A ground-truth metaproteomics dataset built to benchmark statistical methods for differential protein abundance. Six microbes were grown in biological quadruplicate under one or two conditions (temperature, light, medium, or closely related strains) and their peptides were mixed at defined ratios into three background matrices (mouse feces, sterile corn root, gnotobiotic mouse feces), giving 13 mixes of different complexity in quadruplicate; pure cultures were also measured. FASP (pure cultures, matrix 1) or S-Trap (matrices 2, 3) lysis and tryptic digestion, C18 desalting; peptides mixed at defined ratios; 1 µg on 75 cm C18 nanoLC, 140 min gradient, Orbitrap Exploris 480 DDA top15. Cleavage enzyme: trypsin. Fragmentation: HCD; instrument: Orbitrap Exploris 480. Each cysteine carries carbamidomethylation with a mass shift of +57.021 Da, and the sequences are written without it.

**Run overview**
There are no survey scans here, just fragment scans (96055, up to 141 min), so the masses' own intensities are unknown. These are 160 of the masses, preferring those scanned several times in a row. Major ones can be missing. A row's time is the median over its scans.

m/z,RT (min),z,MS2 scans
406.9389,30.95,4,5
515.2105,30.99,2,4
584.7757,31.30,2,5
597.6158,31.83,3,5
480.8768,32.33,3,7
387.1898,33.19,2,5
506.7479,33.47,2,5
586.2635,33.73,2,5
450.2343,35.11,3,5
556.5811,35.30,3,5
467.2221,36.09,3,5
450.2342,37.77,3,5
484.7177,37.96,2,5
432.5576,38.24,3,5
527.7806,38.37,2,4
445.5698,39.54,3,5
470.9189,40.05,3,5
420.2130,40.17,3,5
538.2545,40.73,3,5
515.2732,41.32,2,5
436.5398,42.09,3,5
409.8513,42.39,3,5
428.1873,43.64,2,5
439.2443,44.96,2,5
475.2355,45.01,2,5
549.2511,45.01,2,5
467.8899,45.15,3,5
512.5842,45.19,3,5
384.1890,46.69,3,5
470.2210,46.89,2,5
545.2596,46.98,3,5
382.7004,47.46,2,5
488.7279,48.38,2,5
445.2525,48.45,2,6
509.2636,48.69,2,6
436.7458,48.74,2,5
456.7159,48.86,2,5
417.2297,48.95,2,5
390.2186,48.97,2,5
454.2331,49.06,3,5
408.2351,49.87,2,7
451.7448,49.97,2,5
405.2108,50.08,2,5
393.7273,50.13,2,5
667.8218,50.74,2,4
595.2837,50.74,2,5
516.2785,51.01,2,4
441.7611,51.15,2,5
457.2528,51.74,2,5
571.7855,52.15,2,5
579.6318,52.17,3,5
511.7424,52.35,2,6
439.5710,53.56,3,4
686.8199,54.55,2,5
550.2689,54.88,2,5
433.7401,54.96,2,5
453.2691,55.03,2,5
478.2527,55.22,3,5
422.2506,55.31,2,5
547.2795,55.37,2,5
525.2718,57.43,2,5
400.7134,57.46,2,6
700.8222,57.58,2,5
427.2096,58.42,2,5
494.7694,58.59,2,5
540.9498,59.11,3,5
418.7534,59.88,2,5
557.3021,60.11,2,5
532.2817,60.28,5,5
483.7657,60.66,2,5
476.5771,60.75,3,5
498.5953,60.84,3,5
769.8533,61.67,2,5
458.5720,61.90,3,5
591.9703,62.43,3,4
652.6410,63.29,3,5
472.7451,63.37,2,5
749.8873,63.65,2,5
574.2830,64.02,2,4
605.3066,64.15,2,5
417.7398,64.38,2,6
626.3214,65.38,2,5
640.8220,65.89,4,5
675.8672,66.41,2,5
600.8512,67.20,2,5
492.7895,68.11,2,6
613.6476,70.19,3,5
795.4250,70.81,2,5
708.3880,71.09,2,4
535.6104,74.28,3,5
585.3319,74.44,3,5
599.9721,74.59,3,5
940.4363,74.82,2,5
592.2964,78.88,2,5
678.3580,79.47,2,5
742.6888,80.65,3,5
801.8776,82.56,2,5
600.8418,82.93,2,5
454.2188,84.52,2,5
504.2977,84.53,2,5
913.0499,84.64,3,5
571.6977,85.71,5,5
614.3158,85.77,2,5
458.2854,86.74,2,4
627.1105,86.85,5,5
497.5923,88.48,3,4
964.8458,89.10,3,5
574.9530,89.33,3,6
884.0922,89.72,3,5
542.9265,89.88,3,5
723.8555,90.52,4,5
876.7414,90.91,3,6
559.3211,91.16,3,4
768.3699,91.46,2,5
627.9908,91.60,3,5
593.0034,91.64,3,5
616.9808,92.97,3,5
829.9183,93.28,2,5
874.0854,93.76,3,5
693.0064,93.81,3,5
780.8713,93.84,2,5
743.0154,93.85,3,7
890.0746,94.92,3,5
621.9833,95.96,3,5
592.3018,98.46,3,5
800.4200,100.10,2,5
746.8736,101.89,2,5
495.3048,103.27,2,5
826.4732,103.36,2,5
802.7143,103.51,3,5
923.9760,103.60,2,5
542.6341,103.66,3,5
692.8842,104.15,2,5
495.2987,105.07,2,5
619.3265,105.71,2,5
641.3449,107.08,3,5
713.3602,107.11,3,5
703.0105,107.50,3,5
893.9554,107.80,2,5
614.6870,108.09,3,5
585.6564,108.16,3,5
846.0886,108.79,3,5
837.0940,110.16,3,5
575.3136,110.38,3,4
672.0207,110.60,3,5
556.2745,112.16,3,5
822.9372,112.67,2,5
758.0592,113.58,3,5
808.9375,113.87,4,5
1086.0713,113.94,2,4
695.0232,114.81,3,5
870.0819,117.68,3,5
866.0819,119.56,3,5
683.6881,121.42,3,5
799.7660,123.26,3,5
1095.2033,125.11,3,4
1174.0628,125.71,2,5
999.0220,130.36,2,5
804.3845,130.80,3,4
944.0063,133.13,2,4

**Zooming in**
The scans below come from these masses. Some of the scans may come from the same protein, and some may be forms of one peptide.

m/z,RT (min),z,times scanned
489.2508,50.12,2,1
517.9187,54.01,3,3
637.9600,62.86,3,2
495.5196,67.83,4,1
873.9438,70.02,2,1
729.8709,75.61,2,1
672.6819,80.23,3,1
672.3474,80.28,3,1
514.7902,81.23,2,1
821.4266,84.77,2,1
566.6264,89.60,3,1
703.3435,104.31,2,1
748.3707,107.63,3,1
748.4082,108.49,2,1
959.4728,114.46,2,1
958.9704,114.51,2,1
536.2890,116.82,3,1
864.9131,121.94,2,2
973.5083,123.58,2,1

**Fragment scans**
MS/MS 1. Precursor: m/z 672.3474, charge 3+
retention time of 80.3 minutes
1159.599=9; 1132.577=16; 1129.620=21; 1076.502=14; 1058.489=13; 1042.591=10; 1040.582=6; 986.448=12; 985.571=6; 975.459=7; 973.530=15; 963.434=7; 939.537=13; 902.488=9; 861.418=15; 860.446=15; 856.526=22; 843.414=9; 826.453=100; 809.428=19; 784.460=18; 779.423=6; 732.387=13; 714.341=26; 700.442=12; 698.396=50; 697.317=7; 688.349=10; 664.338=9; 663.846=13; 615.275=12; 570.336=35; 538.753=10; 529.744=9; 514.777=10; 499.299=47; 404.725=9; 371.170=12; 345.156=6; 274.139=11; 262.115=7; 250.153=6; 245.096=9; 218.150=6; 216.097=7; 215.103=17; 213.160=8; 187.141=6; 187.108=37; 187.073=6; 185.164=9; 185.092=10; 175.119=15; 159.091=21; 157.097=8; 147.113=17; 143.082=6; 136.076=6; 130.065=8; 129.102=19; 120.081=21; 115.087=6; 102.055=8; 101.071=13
Leading candidate: ADKDNAVFNTIQQAPNLR - 99%
Fragment annotation:
101.071,immonium Q
120.081,immonium F
175.119,y1+
187.073,b2+
216.097,int. NT
250.153,y4++
499.299,y4+
529.744,b10-H2O++
538.753,b10++
570.336,y5+
615.275,b6+
697.317,b7-NH3+
698.396,y6+
714.341,b7+
809.428,y7-NH3+
826.453,y7+
861.418,b8+
939.537,y8+
975.459,b9+
1040.582,y9+
1058.489,b10-H2O+
1076.502,b10+
Likely co-fragmented peptide: SPWLQSVNVDAK/2 at m/z 672.36, with y1+ 147.113, b2+ 185.092, y2+ 218.150, b3+ 371.170, y7+ 732.387, y8+ 860.446, y9+ 973.530

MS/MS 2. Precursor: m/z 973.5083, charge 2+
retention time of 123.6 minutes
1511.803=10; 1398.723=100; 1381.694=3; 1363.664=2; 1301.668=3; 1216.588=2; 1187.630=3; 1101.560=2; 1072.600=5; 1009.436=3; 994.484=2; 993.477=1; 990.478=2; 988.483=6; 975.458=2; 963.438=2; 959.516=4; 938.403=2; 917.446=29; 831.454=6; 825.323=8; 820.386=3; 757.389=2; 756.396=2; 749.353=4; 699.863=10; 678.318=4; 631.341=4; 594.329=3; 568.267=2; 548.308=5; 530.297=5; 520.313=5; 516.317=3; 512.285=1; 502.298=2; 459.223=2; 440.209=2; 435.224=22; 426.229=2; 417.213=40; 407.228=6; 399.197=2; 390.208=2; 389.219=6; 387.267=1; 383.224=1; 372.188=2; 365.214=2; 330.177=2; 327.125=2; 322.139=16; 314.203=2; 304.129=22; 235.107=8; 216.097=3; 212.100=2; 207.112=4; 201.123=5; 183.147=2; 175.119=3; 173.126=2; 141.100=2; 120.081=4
Leading candidate: SFSIIPNDLQSIDEVLR - 90%
Fragment annotation:
120.081,immonium F
175.119,y1+
201.123,int. SI
207.112,a2+
216.097,int. QS
235.107,b2+
304.129,b3-H2O+
322.139,b3+
387.267,y3+
407.228,a4+
417.213,b4-H2O+
435.224,b4+
516.317,y4+
520.313,a5+
530.297,b5-H2O+
548.308,b5+
631.341,y5+
699.863,y12++
756.396,y13++
831.454,y7+
959.516,y8+
1072.600,y9+
1187.630,y10+
1301.668,y11+
1381.694,y12-NH3+
1398.723,y12+
1511.803,y13+

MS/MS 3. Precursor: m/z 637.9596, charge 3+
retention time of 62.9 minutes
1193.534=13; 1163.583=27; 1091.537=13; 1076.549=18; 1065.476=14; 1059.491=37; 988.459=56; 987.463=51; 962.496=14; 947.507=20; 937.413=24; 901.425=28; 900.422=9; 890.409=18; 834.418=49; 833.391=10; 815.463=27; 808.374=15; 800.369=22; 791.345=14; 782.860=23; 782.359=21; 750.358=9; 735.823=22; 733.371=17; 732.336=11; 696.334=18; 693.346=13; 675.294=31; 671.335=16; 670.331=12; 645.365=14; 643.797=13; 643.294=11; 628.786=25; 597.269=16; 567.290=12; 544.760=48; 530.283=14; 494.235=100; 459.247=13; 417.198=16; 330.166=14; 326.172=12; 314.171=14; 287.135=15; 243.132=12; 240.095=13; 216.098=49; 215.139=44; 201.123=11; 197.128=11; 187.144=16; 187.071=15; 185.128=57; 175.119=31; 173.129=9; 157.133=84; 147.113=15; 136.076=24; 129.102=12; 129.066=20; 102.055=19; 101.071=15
Leading candidate: ALEQGGYGAQEDYAFHR - 99%
Fragment annotation:
101.071,immonium Q
102.055,immonium E
136.076,immonium Y
157.133,a2+
175.119,y1+
185.128,b2+
314.171,b3+
459.247,y3+
530.283,y4+
597.269,y10++
693.346,y5+
735.823,y13++
791.345,y6-NH3+
808.374,y6+
937.413,y7+
1065.476,y8+
1193.534,y10+
Likely co-fragmented peptide: ISEITAEVTGEK/2 at m/z 638.83, with y1+ 147.113, b2+ 201.123, b3+ 330.166, y7+ 733.371, y8+ 834.418, y9+ 947.507, y10+ 1076.549, y11+ 1163.583

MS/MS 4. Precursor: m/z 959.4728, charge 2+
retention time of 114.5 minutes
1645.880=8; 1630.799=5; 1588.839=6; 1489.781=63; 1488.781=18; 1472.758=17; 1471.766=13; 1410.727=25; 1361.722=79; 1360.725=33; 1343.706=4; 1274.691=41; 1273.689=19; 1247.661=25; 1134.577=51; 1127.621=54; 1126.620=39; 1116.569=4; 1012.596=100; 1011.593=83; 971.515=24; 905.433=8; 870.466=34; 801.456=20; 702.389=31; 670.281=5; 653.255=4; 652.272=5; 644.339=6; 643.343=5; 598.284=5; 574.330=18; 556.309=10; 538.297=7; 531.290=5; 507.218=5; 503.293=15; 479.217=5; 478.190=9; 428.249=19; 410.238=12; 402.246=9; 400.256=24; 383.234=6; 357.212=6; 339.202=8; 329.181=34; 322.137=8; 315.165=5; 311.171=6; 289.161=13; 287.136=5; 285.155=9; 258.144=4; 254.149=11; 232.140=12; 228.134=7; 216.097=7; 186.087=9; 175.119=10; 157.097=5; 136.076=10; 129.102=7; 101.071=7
Leading candidate: GQTGYYIYTPLELADGR at M+1 - 99%
Fragment annotation:
101.071,immonium Q
136.076,immonium Y
175.119,y1+
186.087,b2+
232.140,y2+
287.136,b3+
322.137,int. TGY
507.218,b5+
531.290,y5+
652.272,b6-H2O+
653.255,b6-NH3+
670.281,b6+
870.466,y8+
971.515,y9+
1116.569,y10-H2O+
1134.577,y10+
1247.661,y11+
1410.727,y12+
1630.799,y14+

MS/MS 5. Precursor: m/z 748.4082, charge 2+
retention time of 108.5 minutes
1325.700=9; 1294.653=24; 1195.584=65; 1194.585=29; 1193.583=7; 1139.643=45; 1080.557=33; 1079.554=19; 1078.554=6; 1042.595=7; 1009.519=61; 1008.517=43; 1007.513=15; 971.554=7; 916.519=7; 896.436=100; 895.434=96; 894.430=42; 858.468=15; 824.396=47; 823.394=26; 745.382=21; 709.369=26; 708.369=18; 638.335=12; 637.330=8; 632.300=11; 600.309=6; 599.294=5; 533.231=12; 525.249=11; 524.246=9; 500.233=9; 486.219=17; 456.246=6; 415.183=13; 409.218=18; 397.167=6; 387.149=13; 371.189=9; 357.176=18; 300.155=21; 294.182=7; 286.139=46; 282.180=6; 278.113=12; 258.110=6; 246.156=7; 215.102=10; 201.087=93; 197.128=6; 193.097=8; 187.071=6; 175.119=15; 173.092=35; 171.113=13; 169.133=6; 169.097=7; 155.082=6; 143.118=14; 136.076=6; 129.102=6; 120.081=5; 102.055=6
Leading candidate: AVDAPALILVGDADR - 99%
Fragment annotation:
143.118,a2+
171.113,b2+
175.119,y1+
286.139,b3+
357.176,b4+
533.231,y5+
632.300,y6+
745.382,y7+
858.468,y8+
971.554,y9+
1042.595,y10+
1139.643,y11+
1325.700,y13+
Likely co-fragmented peptide: AEVDALADALDYAR/2 at m/z 746.87, with b2+ 201.087, y2+ 246.156, b3+ 300.155, y3+ 409.218, b4+ 415.183, b5+ 486.219, y4+ 524.246, y5+ 637.330, y6+ 708.369, y7+ 823.394, y8+ 894.430, y9+ 1007.513, y10+ 1078.554, y11+ 1193.583

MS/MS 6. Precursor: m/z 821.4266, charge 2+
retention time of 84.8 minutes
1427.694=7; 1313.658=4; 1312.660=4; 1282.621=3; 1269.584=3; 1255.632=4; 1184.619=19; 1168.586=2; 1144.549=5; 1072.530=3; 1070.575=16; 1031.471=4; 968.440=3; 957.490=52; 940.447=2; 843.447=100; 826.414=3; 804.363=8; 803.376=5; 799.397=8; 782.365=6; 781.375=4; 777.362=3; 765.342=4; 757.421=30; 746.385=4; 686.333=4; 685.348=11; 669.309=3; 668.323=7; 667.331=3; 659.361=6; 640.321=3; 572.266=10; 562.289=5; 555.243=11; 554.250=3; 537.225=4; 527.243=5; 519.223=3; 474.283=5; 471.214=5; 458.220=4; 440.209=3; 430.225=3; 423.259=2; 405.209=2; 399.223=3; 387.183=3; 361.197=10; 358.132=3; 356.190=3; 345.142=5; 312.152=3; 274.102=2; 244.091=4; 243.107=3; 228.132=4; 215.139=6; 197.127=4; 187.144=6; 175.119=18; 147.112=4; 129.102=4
Leading candidate: LTDGANLNPSGQIWR - 90%
Fragment annotation:
175.119,y1+
187.144,a2+
197.127,b2-H2O+
215.139,b2+
228.132,int. NL
243.107,int. GAN
244.091,int. DGA
274.102,int. TDG
312.152,b3-H2O+
345.142,int. TDGA
356.190,int. GANL
358.132,int. DGAN
361.197,y2+
387.183,b4+
440.209,b5-H2O+
458.220,b5+
474.283,y3+
554.250,b6-H2O+
555.243,b6-NH3+
572.266,b6+
659.361,y5+
667.331,b7-H2O+
668.323,b7-NH3+
685.348,b7+
746.385,y6+
781.375,b8-H2O+
782.365,b8-NH3+
799.397,b8+
826.414,y7-NH3+
843.447,y7+
940.447,y8-NH3+
957.490,y8+
1070.575,y9+
1184.619,y10+
1255.632,y11+
1312.660,y12+
1313.658,y12+ M+1
1427.694,y13+

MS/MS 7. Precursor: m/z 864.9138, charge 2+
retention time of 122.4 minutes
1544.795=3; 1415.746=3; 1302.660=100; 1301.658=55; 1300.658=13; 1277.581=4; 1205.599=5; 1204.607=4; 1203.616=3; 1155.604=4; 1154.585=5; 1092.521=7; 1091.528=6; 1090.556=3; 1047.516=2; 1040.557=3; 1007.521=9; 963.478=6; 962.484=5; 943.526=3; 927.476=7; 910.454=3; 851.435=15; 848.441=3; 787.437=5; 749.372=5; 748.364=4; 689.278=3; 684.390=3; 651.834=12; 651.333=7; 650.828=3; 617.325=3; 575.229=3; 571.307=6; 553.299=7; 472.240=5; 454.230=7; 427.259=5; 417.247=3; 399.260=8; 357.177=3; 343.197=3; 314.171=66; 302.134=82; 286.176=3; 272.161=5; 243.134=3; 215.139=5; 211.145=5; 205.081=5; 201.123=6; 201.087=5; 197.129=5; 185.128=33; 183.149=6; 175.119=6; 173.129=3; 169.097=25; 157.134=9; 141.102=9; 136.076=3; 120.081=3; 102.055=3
Leading candidate: SLAAEVLNELGNSEPAD - 98%
Fragment annotation:
102.055,immonium E
173.129,a2+
201.123,b2+
205.081,y2+
272.161,b3+
302.134,y3+
343.197,b4+
357.177,int. LNE
454.230,b5-H2O+
472.240,b5+
553.299,b6-H2O+
571.307,b6+
684.390,b7+
689.278,y7+
910.454,b9-NH3+
927.476,b9+
1040.557,b10+
Likely co-fragmented peptide: IAEIPLENVMAELER/2 at m/z 863.96, with y1+ 175.119, b2+ 185.128, b3+ 314.171, y3+ 417.247, y5+ 617.325, y6+ 748.364, y11+ 1300.658

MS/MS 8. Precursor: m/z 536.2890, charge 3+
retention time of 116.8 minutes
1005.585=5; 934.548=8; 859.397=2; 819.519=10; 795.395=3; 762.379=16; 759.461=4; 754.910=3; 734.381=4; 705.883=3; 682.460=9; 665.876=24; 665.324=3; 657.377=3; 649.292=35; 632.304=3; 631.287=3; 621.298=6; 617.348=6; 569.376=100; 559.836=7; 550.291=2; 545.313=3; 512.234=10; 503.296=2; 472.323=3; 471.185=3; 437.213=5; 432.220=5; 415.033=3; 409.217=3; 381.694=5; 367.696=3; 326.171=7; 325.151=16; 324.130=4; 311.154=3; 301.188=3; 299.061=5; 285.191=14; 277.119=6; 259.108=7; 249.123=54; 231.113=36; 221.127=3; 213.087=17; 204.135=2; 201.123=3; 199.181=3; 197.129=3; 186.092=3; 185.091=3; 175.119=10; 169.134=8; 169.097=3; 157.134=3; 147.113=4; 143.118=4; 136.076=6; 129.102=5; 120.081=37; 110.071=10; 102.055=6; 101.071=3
Leading candidate: EFPDLADHIPALLR - 99%
Fragment annotation:
102.055,a1+
110.071,immonium H
120.081,immonium F
169.097,int. PA
175.119,y1+
185.091,int. PD-CO
213.087,int. PD
249.123,a2+
259.108,b2-H2O+
277.119,b2+
285.191,y5++
324.130,int. ADH
326.171,int. PDL
437.213,int. LADH
471.185,b4-H2O+
472.323,y4+
503.296,y9++
512.234,int. PDLAD
559.836,y10++
569.376,y5+
617.348,y11++
649.292,int. PDLADH
665.876,y12++
682.460,y6+
819.519,y7+
934.548,y8+
1005.585,y9+

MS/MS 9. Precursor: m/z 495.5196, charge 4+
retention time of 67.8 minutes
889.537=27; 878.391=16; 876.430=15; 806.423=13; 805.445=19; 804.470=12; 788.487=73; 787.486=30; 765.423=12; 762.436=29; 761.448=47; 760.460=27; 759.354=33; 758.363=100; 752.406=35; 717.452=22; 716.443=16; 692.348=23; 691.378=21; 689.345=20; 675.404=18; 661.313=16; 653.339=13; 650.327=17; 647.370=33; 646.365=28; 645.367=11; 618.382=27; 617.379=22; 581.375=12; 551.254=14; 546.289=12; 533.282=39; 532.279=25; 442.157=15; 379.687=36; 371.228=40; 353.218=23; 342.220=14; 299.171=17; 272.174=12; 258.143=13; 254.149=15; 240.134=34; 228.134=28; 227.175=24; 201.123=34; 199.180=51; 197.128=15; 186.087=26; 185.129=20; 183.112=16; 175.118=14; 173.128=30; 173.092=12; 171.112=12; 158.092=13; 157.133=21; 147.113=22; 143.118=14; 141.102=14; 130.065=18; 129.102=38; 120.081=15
Leading candidate: EKLPGKPSWVVPDNDVAK - 90%
Fragment annotation:
129.102,y1-H2O+
147.113,y1+
201.123,y2-NH3+
240.134,b2-H2O+
254.149,b5-H2O++
258.143,b2+
353.218,b3-H2O+
371.228,b3+
379.687,y7++
442.157,int. PDND
546.289,y5+
653.339,int. PGKPSW
661.313,y6+
758.363,y7+

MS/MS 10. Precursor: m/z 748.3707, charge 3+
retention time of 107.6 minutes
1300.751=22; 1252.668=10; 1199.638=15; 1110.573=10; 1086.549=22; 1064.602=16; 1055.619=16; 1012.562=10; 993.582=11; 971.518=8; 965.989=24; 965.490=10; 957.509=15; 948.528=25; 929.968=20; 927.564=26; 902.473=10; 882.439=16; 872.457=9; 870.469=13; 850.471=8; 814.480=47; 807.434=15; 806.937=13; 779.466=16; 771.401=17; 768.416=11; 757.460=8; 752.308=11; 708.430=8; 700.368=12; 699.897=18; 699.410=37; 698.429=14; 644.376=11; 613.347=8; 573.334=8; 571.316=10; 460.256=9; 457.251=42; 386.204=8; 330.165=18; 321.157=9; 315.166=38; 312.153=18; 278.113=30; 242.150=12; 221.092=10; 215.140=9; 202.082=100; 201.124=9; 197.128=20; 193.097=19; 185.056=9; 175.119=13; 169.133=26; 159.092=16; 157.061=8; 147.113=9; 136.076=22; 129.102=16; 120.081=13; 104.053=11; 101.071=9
Leading candidate: not identified

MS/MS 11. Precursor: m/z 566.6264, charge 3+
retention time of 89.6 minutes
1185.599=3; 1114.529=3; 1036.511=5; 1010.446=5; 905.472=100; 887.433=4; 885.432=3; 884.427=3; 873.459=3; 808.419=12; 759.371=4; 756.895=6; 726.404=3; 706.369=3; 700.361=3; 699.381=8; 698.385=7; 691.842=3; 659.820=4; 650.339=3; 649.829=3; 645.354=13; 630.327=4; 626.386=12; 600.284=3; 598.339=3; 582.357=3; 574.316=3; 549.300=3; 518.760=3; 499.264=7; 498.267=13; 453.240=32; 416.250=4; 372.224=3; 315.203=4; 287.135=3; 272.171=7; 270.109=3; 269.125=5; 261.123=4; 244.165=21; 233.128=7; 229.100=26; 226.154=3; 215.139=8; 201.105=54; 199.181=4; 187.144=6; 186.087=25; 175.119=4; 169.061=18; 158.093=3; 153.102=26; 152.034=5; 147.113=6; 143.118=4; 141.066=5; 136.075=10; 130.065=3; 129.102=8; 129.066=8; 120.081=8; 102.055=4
Leading candidate: unassigned

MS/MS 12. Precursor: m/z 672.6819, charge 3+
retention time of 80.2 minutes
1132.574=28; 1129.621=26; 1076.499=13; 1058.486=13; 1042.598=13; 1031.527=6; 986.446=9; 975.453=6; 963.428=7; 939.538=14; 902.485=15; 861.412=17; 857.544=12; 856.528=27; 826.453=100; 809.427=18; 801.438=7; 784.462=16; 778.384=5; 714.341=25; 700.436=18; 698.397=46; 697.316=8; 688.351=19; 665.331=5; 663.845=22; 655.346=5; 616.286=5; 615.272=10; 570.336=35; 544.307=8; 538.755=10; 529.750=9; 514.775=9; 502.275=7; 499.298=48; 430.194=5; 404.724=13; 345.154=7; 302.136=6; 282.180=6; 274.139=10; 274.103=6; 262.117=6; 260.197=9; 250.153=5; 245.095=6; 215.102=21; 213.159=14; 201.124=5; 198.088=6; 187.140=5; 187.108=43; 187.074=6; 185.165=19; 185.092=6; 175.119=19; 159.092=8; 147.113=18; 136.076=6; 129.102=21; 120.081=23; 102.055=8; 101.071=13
Leading candidate: ADKDNAVFNTIQQAPNLR at M+1 - 99%
Fragment annotation:
101.071,immonium Q
120.081,immonium F
175.119,y1+
187.074,b2+
250.153,y4++
262.117,int. FN
430.194,b4+
499.298,y4+
529.750,b10-H2O++
538.755,b10++
570.336,y5+
615.272,b6+
697.316,b7-NH3+
698.397,y6+
714.341,b7+
809.427,y7-NH3+
826.453,y7+
861.412,b8+
939.538,y8+
975.453,b9+
1058.486,b10-H2O+
1076.499,b10+

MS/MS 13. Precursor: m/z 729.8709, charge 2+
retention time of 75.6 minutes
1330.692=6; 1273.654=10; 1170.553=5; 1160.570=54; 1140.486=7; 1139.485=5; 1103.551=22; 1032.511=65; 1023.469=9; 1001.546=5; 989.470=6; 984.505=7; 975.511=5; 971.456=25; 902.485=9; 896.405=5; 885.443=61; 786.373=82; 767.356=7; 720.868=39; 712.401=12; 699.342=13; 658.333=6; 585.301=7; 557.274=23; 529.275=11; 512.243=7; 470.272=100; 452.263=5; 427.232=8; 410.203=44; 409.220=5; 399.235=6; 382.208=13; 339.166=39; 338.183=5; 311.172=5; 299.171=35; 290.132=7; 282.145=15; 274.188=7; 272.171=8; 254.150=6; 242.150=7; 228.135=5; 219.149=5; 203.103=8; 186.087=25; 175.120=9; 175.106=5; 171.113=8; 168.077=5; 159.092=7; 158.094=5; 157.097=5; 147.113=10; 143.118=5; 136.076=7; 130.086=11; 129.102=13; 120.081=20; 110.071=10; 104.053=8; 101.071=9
Leading candidate: QGLGAFVSNDPTPR - 99%
Fragment annotation:
101.071,a1+
120.081,immonium F
143.118,int. GL-CO
158.094,a2+
168.077,b2-H2O+
171.113,int. GL
175.120,y1+
186.087,b2+
228.135,int. GLG
242.150,int. LGA
272.171,y2+
282.145,b3-NH3+
299.171,b3+
338.183,b4-H2O+
339.166,b4-NH3+
399.235,a5+
409.220,b5-H2O+
410.203,b5-NH3+
427.232,b5+
452.263,y4-H2O+
470.272,y4+
557.274,b6-NH3+
585.301,y5+
699.342,y6+
720.868,precursor-H2O++
786.373,y7+
885.443,y8+
971.456,b10-H2O+
989.470,b10+
1032.511,y9+
1103.551,y10+
1160.570,y11+
1170.553,b12-NH3+
1273.654,y12+

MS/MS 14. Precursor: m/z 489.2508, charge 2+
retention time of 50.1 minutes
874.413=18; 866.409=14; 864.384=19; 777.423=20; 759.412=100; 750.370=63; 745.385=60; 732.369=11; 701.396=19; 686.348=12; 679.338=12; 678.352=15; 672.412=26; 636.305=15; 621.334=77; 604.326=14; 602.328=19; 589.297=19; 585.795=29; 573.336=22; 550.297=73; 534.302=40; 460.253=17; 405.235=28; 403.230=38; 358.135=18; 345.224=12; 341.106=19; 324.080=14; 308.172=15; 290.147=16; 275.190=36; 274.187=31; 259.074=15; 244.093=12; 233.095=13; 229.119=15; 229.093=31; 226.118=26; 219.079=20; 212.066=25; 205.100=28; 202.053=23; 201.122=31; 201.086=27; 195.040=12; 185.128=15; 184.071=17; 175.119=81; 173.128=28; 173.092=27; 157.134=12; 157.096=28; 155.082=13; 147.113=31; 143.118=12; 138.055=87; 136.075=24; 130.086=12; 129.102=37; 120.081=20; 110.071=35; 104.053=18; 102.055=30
Leading candidate: unassigned

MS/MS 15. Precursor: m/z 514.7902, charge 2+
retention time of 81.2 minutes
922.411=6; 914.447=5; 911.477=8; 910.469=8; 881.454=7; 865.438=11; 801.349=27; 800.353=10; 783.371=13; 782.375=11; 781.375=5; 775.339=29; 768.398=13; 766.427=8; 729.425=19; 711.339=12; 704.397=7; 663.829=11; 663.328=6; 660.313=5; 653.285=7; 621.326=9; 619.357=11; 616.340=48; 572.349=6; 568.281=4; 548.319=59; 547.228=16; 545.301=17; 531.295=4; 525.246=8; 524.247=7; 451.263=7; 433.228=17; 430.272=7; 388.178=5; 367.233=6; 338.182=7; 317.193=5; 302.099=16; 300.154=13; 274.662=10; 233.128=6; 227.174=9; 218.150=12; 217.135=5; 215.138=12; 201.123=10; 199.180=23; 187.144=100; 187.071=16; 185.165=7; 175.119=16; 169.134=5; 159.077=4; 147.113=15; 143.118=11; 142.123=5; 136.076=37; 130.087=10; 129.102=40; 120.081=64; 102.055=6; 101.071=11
Leading candidate: EGLIADIAAR - 50%; or EGLLADIAAR - 50%
Leucine and isoleucine cannot be told apart here.
Fragment annotation (best match):
102.055,a1+
159.077,a2+
175.119,y1+
187.071,b2+
300.154,b3+
317.193,y3+
430.272,y4+
545.301,y5+
616.340,y6+
729.425,y7+

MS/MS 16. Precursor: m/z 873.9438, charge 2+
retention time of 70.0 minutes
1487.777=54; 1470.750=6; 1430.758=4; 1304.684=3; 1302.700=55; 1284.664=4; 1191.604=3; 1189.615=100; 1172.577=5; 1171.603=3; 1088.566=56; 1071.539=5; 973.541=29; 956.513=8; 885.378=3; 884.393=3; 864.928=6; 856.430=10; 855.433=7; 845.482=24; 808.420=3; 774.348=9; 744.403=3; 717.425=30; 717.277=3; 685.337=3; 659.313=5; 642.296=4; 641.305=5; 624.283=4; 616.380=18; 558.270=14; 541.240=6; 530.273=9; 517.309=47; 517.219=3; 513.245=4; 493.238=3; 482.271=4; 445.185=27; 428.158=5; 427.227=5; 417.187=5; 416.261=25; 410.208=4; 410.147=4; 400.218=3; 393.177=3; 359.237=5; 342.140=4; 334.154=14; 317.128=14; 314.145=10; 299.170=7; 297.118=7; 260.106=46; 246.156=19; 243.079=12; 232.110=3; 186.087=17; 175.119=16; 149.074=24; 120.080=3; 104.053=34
Leading candidate: MQGQLTDQQTVTGLAR - 99%
Fragment annotation:
104.053,immonium M
175.119,y1+
186.087,int. QG
232.110,a2+
243.079,b2-NH3+
246.156,y2+
260.106,b2+
299.170,int. GQL
314.145,int. QGQ
317.128,b3+
359.237,y3+
400.218,int. GQLT
416.261,y4+
427.227,int. QGQL
428.158,b4-NH3+
445.185,b4+
517.309,y5+
530.273,a5+
541.240,b5-NH3+
558.270,b5+
616.380,y6+
641.305,b6-H2O+
642.296,b6-NH3+
659.313,b6+
717.425,y7+
774.348,b7+
808.420,y15++
845.482,y8+
884.393,b8-H2O+
885.378,b8-NH3+
956.513,y9-NH3+
973.541,y9+
1071.539,y10-NH3+
1088.566,y10+
1171.603,y11-H2O+
1189.615,y11+
1302.700,y12+
1430.758,y13+
1470.750,y14-NH3+
1487.777,y14+

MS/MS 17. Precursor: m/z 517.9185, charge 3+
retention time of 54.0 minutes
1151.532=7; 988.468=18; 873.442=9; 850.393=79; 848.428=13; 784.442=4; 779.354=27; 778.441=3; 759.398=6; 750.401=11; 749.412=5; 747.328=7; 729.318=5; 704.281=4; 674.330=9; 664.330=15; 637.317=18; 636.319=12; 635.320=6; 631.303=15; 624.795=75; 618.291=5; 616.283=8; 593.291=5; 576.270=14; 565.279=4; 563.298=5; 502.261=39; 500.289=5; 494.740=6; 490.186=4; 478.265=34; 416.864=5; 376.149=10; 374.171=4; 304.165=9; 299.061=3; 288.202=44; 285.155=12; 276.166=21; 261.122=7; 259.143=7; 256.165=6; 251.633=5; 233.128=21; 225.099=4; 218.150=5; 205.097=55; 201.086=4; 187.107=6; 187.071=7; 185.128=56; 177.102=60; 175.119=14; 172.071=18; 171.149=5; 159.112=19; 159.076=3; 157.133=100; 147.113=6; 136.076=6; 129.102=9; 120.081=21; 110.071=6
Leading candidate: GFVPYDNKEPETR - 99%
Fragment annotation:
120.081,immonium F
136.076,immonium Y
175.119,y1+
177.102,a2+
205.097,b2+
251.633,y4++
259.143,y2-NH3+
276.166,y2+
304.165,b3+
376.149,int. PYD
416.864,y10+++
494.740,y8++
502.261,y4+
576.270,y9++
616.283,y10-NH3++
618.291,int. PYDNK
624.795,y10++
631.303,y5+
674.330,y11++
747.328,int. PYDNKE
759.398,y6+
873.442,y7+
988.468,y8+
1151.532,y9+
Likely co-fragmented peptide: ALADADPYAK/2 at m/z 517.76, with y1+ 147.113, b2+ 185.128, y2+ 218.150, b3+ 256.165, y4+ 478.265, y5+ 593.291, y6+ 664.330, y7+ 779.354, y8+ 850.393

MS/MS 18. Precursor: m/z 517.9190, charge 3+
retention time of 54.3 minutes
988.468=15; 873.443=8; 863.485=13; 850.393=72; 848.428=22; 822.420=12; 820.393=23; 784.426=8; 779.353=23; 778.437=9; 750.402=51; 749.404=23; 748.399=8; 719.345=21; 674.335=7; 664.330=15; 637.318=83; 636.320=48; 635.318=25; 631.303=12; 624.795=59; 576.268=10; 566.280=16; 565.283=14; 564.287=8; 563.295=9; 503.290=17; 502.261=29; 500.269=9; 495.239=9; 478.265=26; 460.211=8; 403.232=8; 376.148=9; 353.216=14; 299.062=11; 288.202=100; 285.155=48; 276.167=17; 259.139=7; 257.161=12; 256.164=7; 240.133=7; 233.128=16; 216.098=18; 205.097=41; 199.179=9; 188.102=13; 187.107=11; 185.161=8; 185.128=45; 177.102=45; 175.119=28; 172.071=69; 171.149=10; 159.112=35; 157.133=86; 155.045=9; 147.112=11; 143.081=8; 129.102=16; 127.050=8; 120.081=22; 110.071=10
The same precursor as scan 17 and at about the same time. Shared peaks include scan 17's y2+, y4+, y5+, y7+, y8+, y9++, y10++ and y11++.
Leading candidate: GFVPYDNKEPETR - 99%
Fragment annotation:
120.081,immonium F
175.119,y1+
177.102,a2+
205.097,b2+
259.139,y2-NH3+
276.167,y2+
376.148,int. PYD
502.261,y4+
564.287,b5+
576.268,y9++
624.795,y10++
631.303,y5+
674.335,y11++
873.443,y7+
988.468,y8+
Likely co-fragmented peptide: ALADADPYAK/2 at m/z 517.76, with y1+ 147.112, b2+ 185.128, b3+ 256.164, y4+ 478.265, y6+ 664.330, y7+ 779.353, y8+ 850.393

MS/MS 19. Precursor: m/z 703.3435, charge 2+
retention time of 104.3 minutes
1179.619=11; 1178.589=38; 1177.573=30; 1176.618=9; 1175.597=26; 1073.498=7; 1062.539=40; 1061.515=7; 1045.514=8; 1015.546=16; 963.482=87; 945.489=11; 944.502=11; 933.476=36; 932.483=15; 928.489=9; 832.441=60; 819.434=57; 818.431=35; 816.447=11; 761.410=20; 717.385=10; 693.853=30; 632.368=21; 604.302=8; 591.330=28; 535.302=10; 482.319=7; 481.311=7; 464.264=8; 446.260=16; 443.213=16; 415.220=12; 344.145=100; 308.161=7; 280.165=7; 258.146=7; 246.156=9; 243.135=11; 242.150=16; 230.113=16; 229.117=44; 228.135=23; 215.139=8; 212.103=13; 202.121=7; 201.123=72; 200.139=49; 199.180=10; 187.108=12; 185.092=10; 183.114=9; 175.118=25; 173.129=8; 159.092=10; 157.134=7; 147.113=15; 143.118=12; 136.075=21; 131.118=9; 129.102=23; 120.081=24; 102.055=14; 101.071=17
Leading candidate: DLDVMAESVGLEK - 99%
Fragment annotation:
102.055,immonium E
129.102,y1-H2O+
147.113,y1+
187.108,int. SV
201.123,a2+
215.139,int. LE-CO
229.117,b2+
243.135,int. LE
258.146,y2-H2O+
344.145,b3+
415.220,a4+
443.213,b4+
446.260,y4+
632.368,y6+
761.410,y7+
832.441,y8+
963.482,y9+
1045.514,y10-NH3+
1062.539,y10+
1177.573,y11+
Likely co-fragmented peptide: QTLENPWAAFAR/2 at m/z 702.35, with y1+ 175.118, b2+ 230.113, y2+ 246.156, y4+ 464.264, y5+ 535.302, y7+ 818.431, y9+ 1061.515

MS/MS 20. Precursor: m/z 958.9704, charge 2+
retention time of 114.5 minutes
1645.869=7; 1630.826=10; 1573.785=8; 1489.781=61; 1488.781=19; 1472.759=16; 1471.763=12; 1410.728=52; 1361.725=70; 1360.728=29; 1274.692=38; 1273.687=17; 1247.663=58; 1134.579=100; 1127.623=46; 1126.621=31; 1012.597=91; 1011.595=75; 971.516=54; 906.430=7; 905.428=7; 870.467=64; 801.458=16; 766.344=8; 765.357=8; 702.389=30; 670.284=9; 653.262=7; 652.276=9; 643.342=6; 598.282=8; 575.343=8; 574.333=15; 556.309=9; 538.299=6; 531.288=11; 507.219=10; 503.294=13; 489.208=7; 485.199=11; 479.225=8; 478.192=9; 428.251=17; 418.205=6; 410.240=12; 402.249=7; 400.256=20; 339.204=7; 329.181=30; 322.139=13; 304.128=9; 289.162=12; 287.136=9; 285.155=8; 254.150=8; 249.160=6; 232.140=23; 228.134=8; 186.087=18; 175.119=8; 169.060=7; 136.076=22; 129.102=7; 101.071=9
Leading candidate: GQTGYYIYTPLELADGR - 99%
Fragment annotation:
101.071,immonium Q
136.076,immonium Y
169.060,b2-NH3+
175.119,y1+
186.087,b2+
232.140,y2+
287.136,b3+
304.128,int. TGY-H2O
322.139,int. TGY
418.205,y4+
479.225,a5+
485.199,int. TGYY
489.208,b5-H2O+
507.219,b5+
531.288,y5+
652.276,b6-H2O+
653.262,b6-NH3+
670.284,b6+
765.357,b7-H2O+
766.344,b7-NH3+
870.467,y8+
971.516,y9+
1134.579,y10+
1247.663,y11+
1410.728,y12+
1573.785,y13+
Likely co-fragmented peptide: ASLGVQSFDPIVQATINR/2 at m/z 958.52, with y2+ 289.162, b4+ 329.181, y3+ 402.249, b5+ 428.251, y4+ 503.294, b6+ 556.309, y5+ 574.333, b7+ 643.342, y6+ 702.389, y7+ 801.458, y9+ 1011.595, y10+ 1126.621, y11+ 1273.687, y12+ 1360.728, y13+ 1488.781

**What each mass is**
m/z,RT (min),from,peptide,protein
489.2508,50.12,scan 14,unknown,-
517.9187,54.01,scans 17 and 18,GFVPYDNKEPETR,SURF1-like protein (Q1MKH9)
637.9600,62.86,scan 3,ALEQGGYGAQEDYAFHR,GntR family transcriptional regulator (Q1M5K8)
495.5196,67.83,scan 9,EKLPGKPSWVVPDNDVAK,SURF1-like protein (Q1MKH9)
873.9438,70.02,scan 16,MQGQLTDQQTVTGLAR,SURF1-like protein (Q1MKH9)
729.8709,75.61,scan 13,QGLGAFVSNDPTPR,GntR family transcriptional regulator (Q1M5K8)
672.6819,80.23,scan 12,ADKDNAVFNTIQQAPNLR at M+1,GntR family transcriptional regulator (Q1M5K8)
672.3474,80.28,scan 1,ADKDNAVFNTIQQAPNLR,GntR family transcriptional regulator (Q1M5K8)
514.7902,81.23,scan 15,EGLIADIAAR (I or L uncertain),SURF1-like protein (Q1MKH9)
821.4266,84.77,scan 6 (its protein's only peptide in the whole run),LTDGANLNPSGQIWR,Uncharacterized protein (Q1MN09) (rests on one peptide)
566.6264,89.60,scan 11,unknown,-
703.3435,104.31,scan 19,DLDVMAESVGLEK,SURF1-like protein (Q1MKH9)
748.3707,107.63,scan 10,unknown,-
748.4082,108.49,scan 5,AVDAPALILVGDADR,Dienelactone hydrolase (Q1MIG2)
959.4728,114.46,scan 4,GQTGYYIYTPLELADGR at M+1,SURF1-like protein (Q1MKH9)
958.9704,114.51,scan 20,GQTGYYIYTPLELADGR,SURF1-like protein (Q1MKH9)
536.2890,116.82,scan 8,EFPDLADHIPALLR,Dienelactone hydrolase (Q1MIG2)
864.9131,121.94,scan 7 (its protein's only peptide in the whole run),SLAAEVLNELGNSEPAD,Uncharacterized protein (Q1MIW7) (rests on one peptide)
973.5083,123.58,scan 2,SFSIIPNDLQSIDEVLR,GntR family transcriptional regulator (Q1M5K8)

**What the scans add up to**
- Scans 1, 2, 3, 12 and 13: 4 peptides of GntR family transcriptional regulator (pRL110528, Q1M5K8, Rhizobium johnstonii). These scans cover residues 2-19, 75-105 and 143-159 of its 246 residues.
- Scans 4, 9, 15, 16, 17, 18, 19 and 20: 6 peptides of SURF1-like protein (RL1029, Q1MKH9, Rhizobium johnstonii). These scans cover residues 43-52, 98-114, 121-167 and 174-186 of its 251 residues.
- Scans 5 and 8: 2 peptides of Dienelactone hydrolase (RL1753, Q1MIG2, Rhizobium johnstonii). These scans cover residues 188-201 and 244-258 of its 341 residues.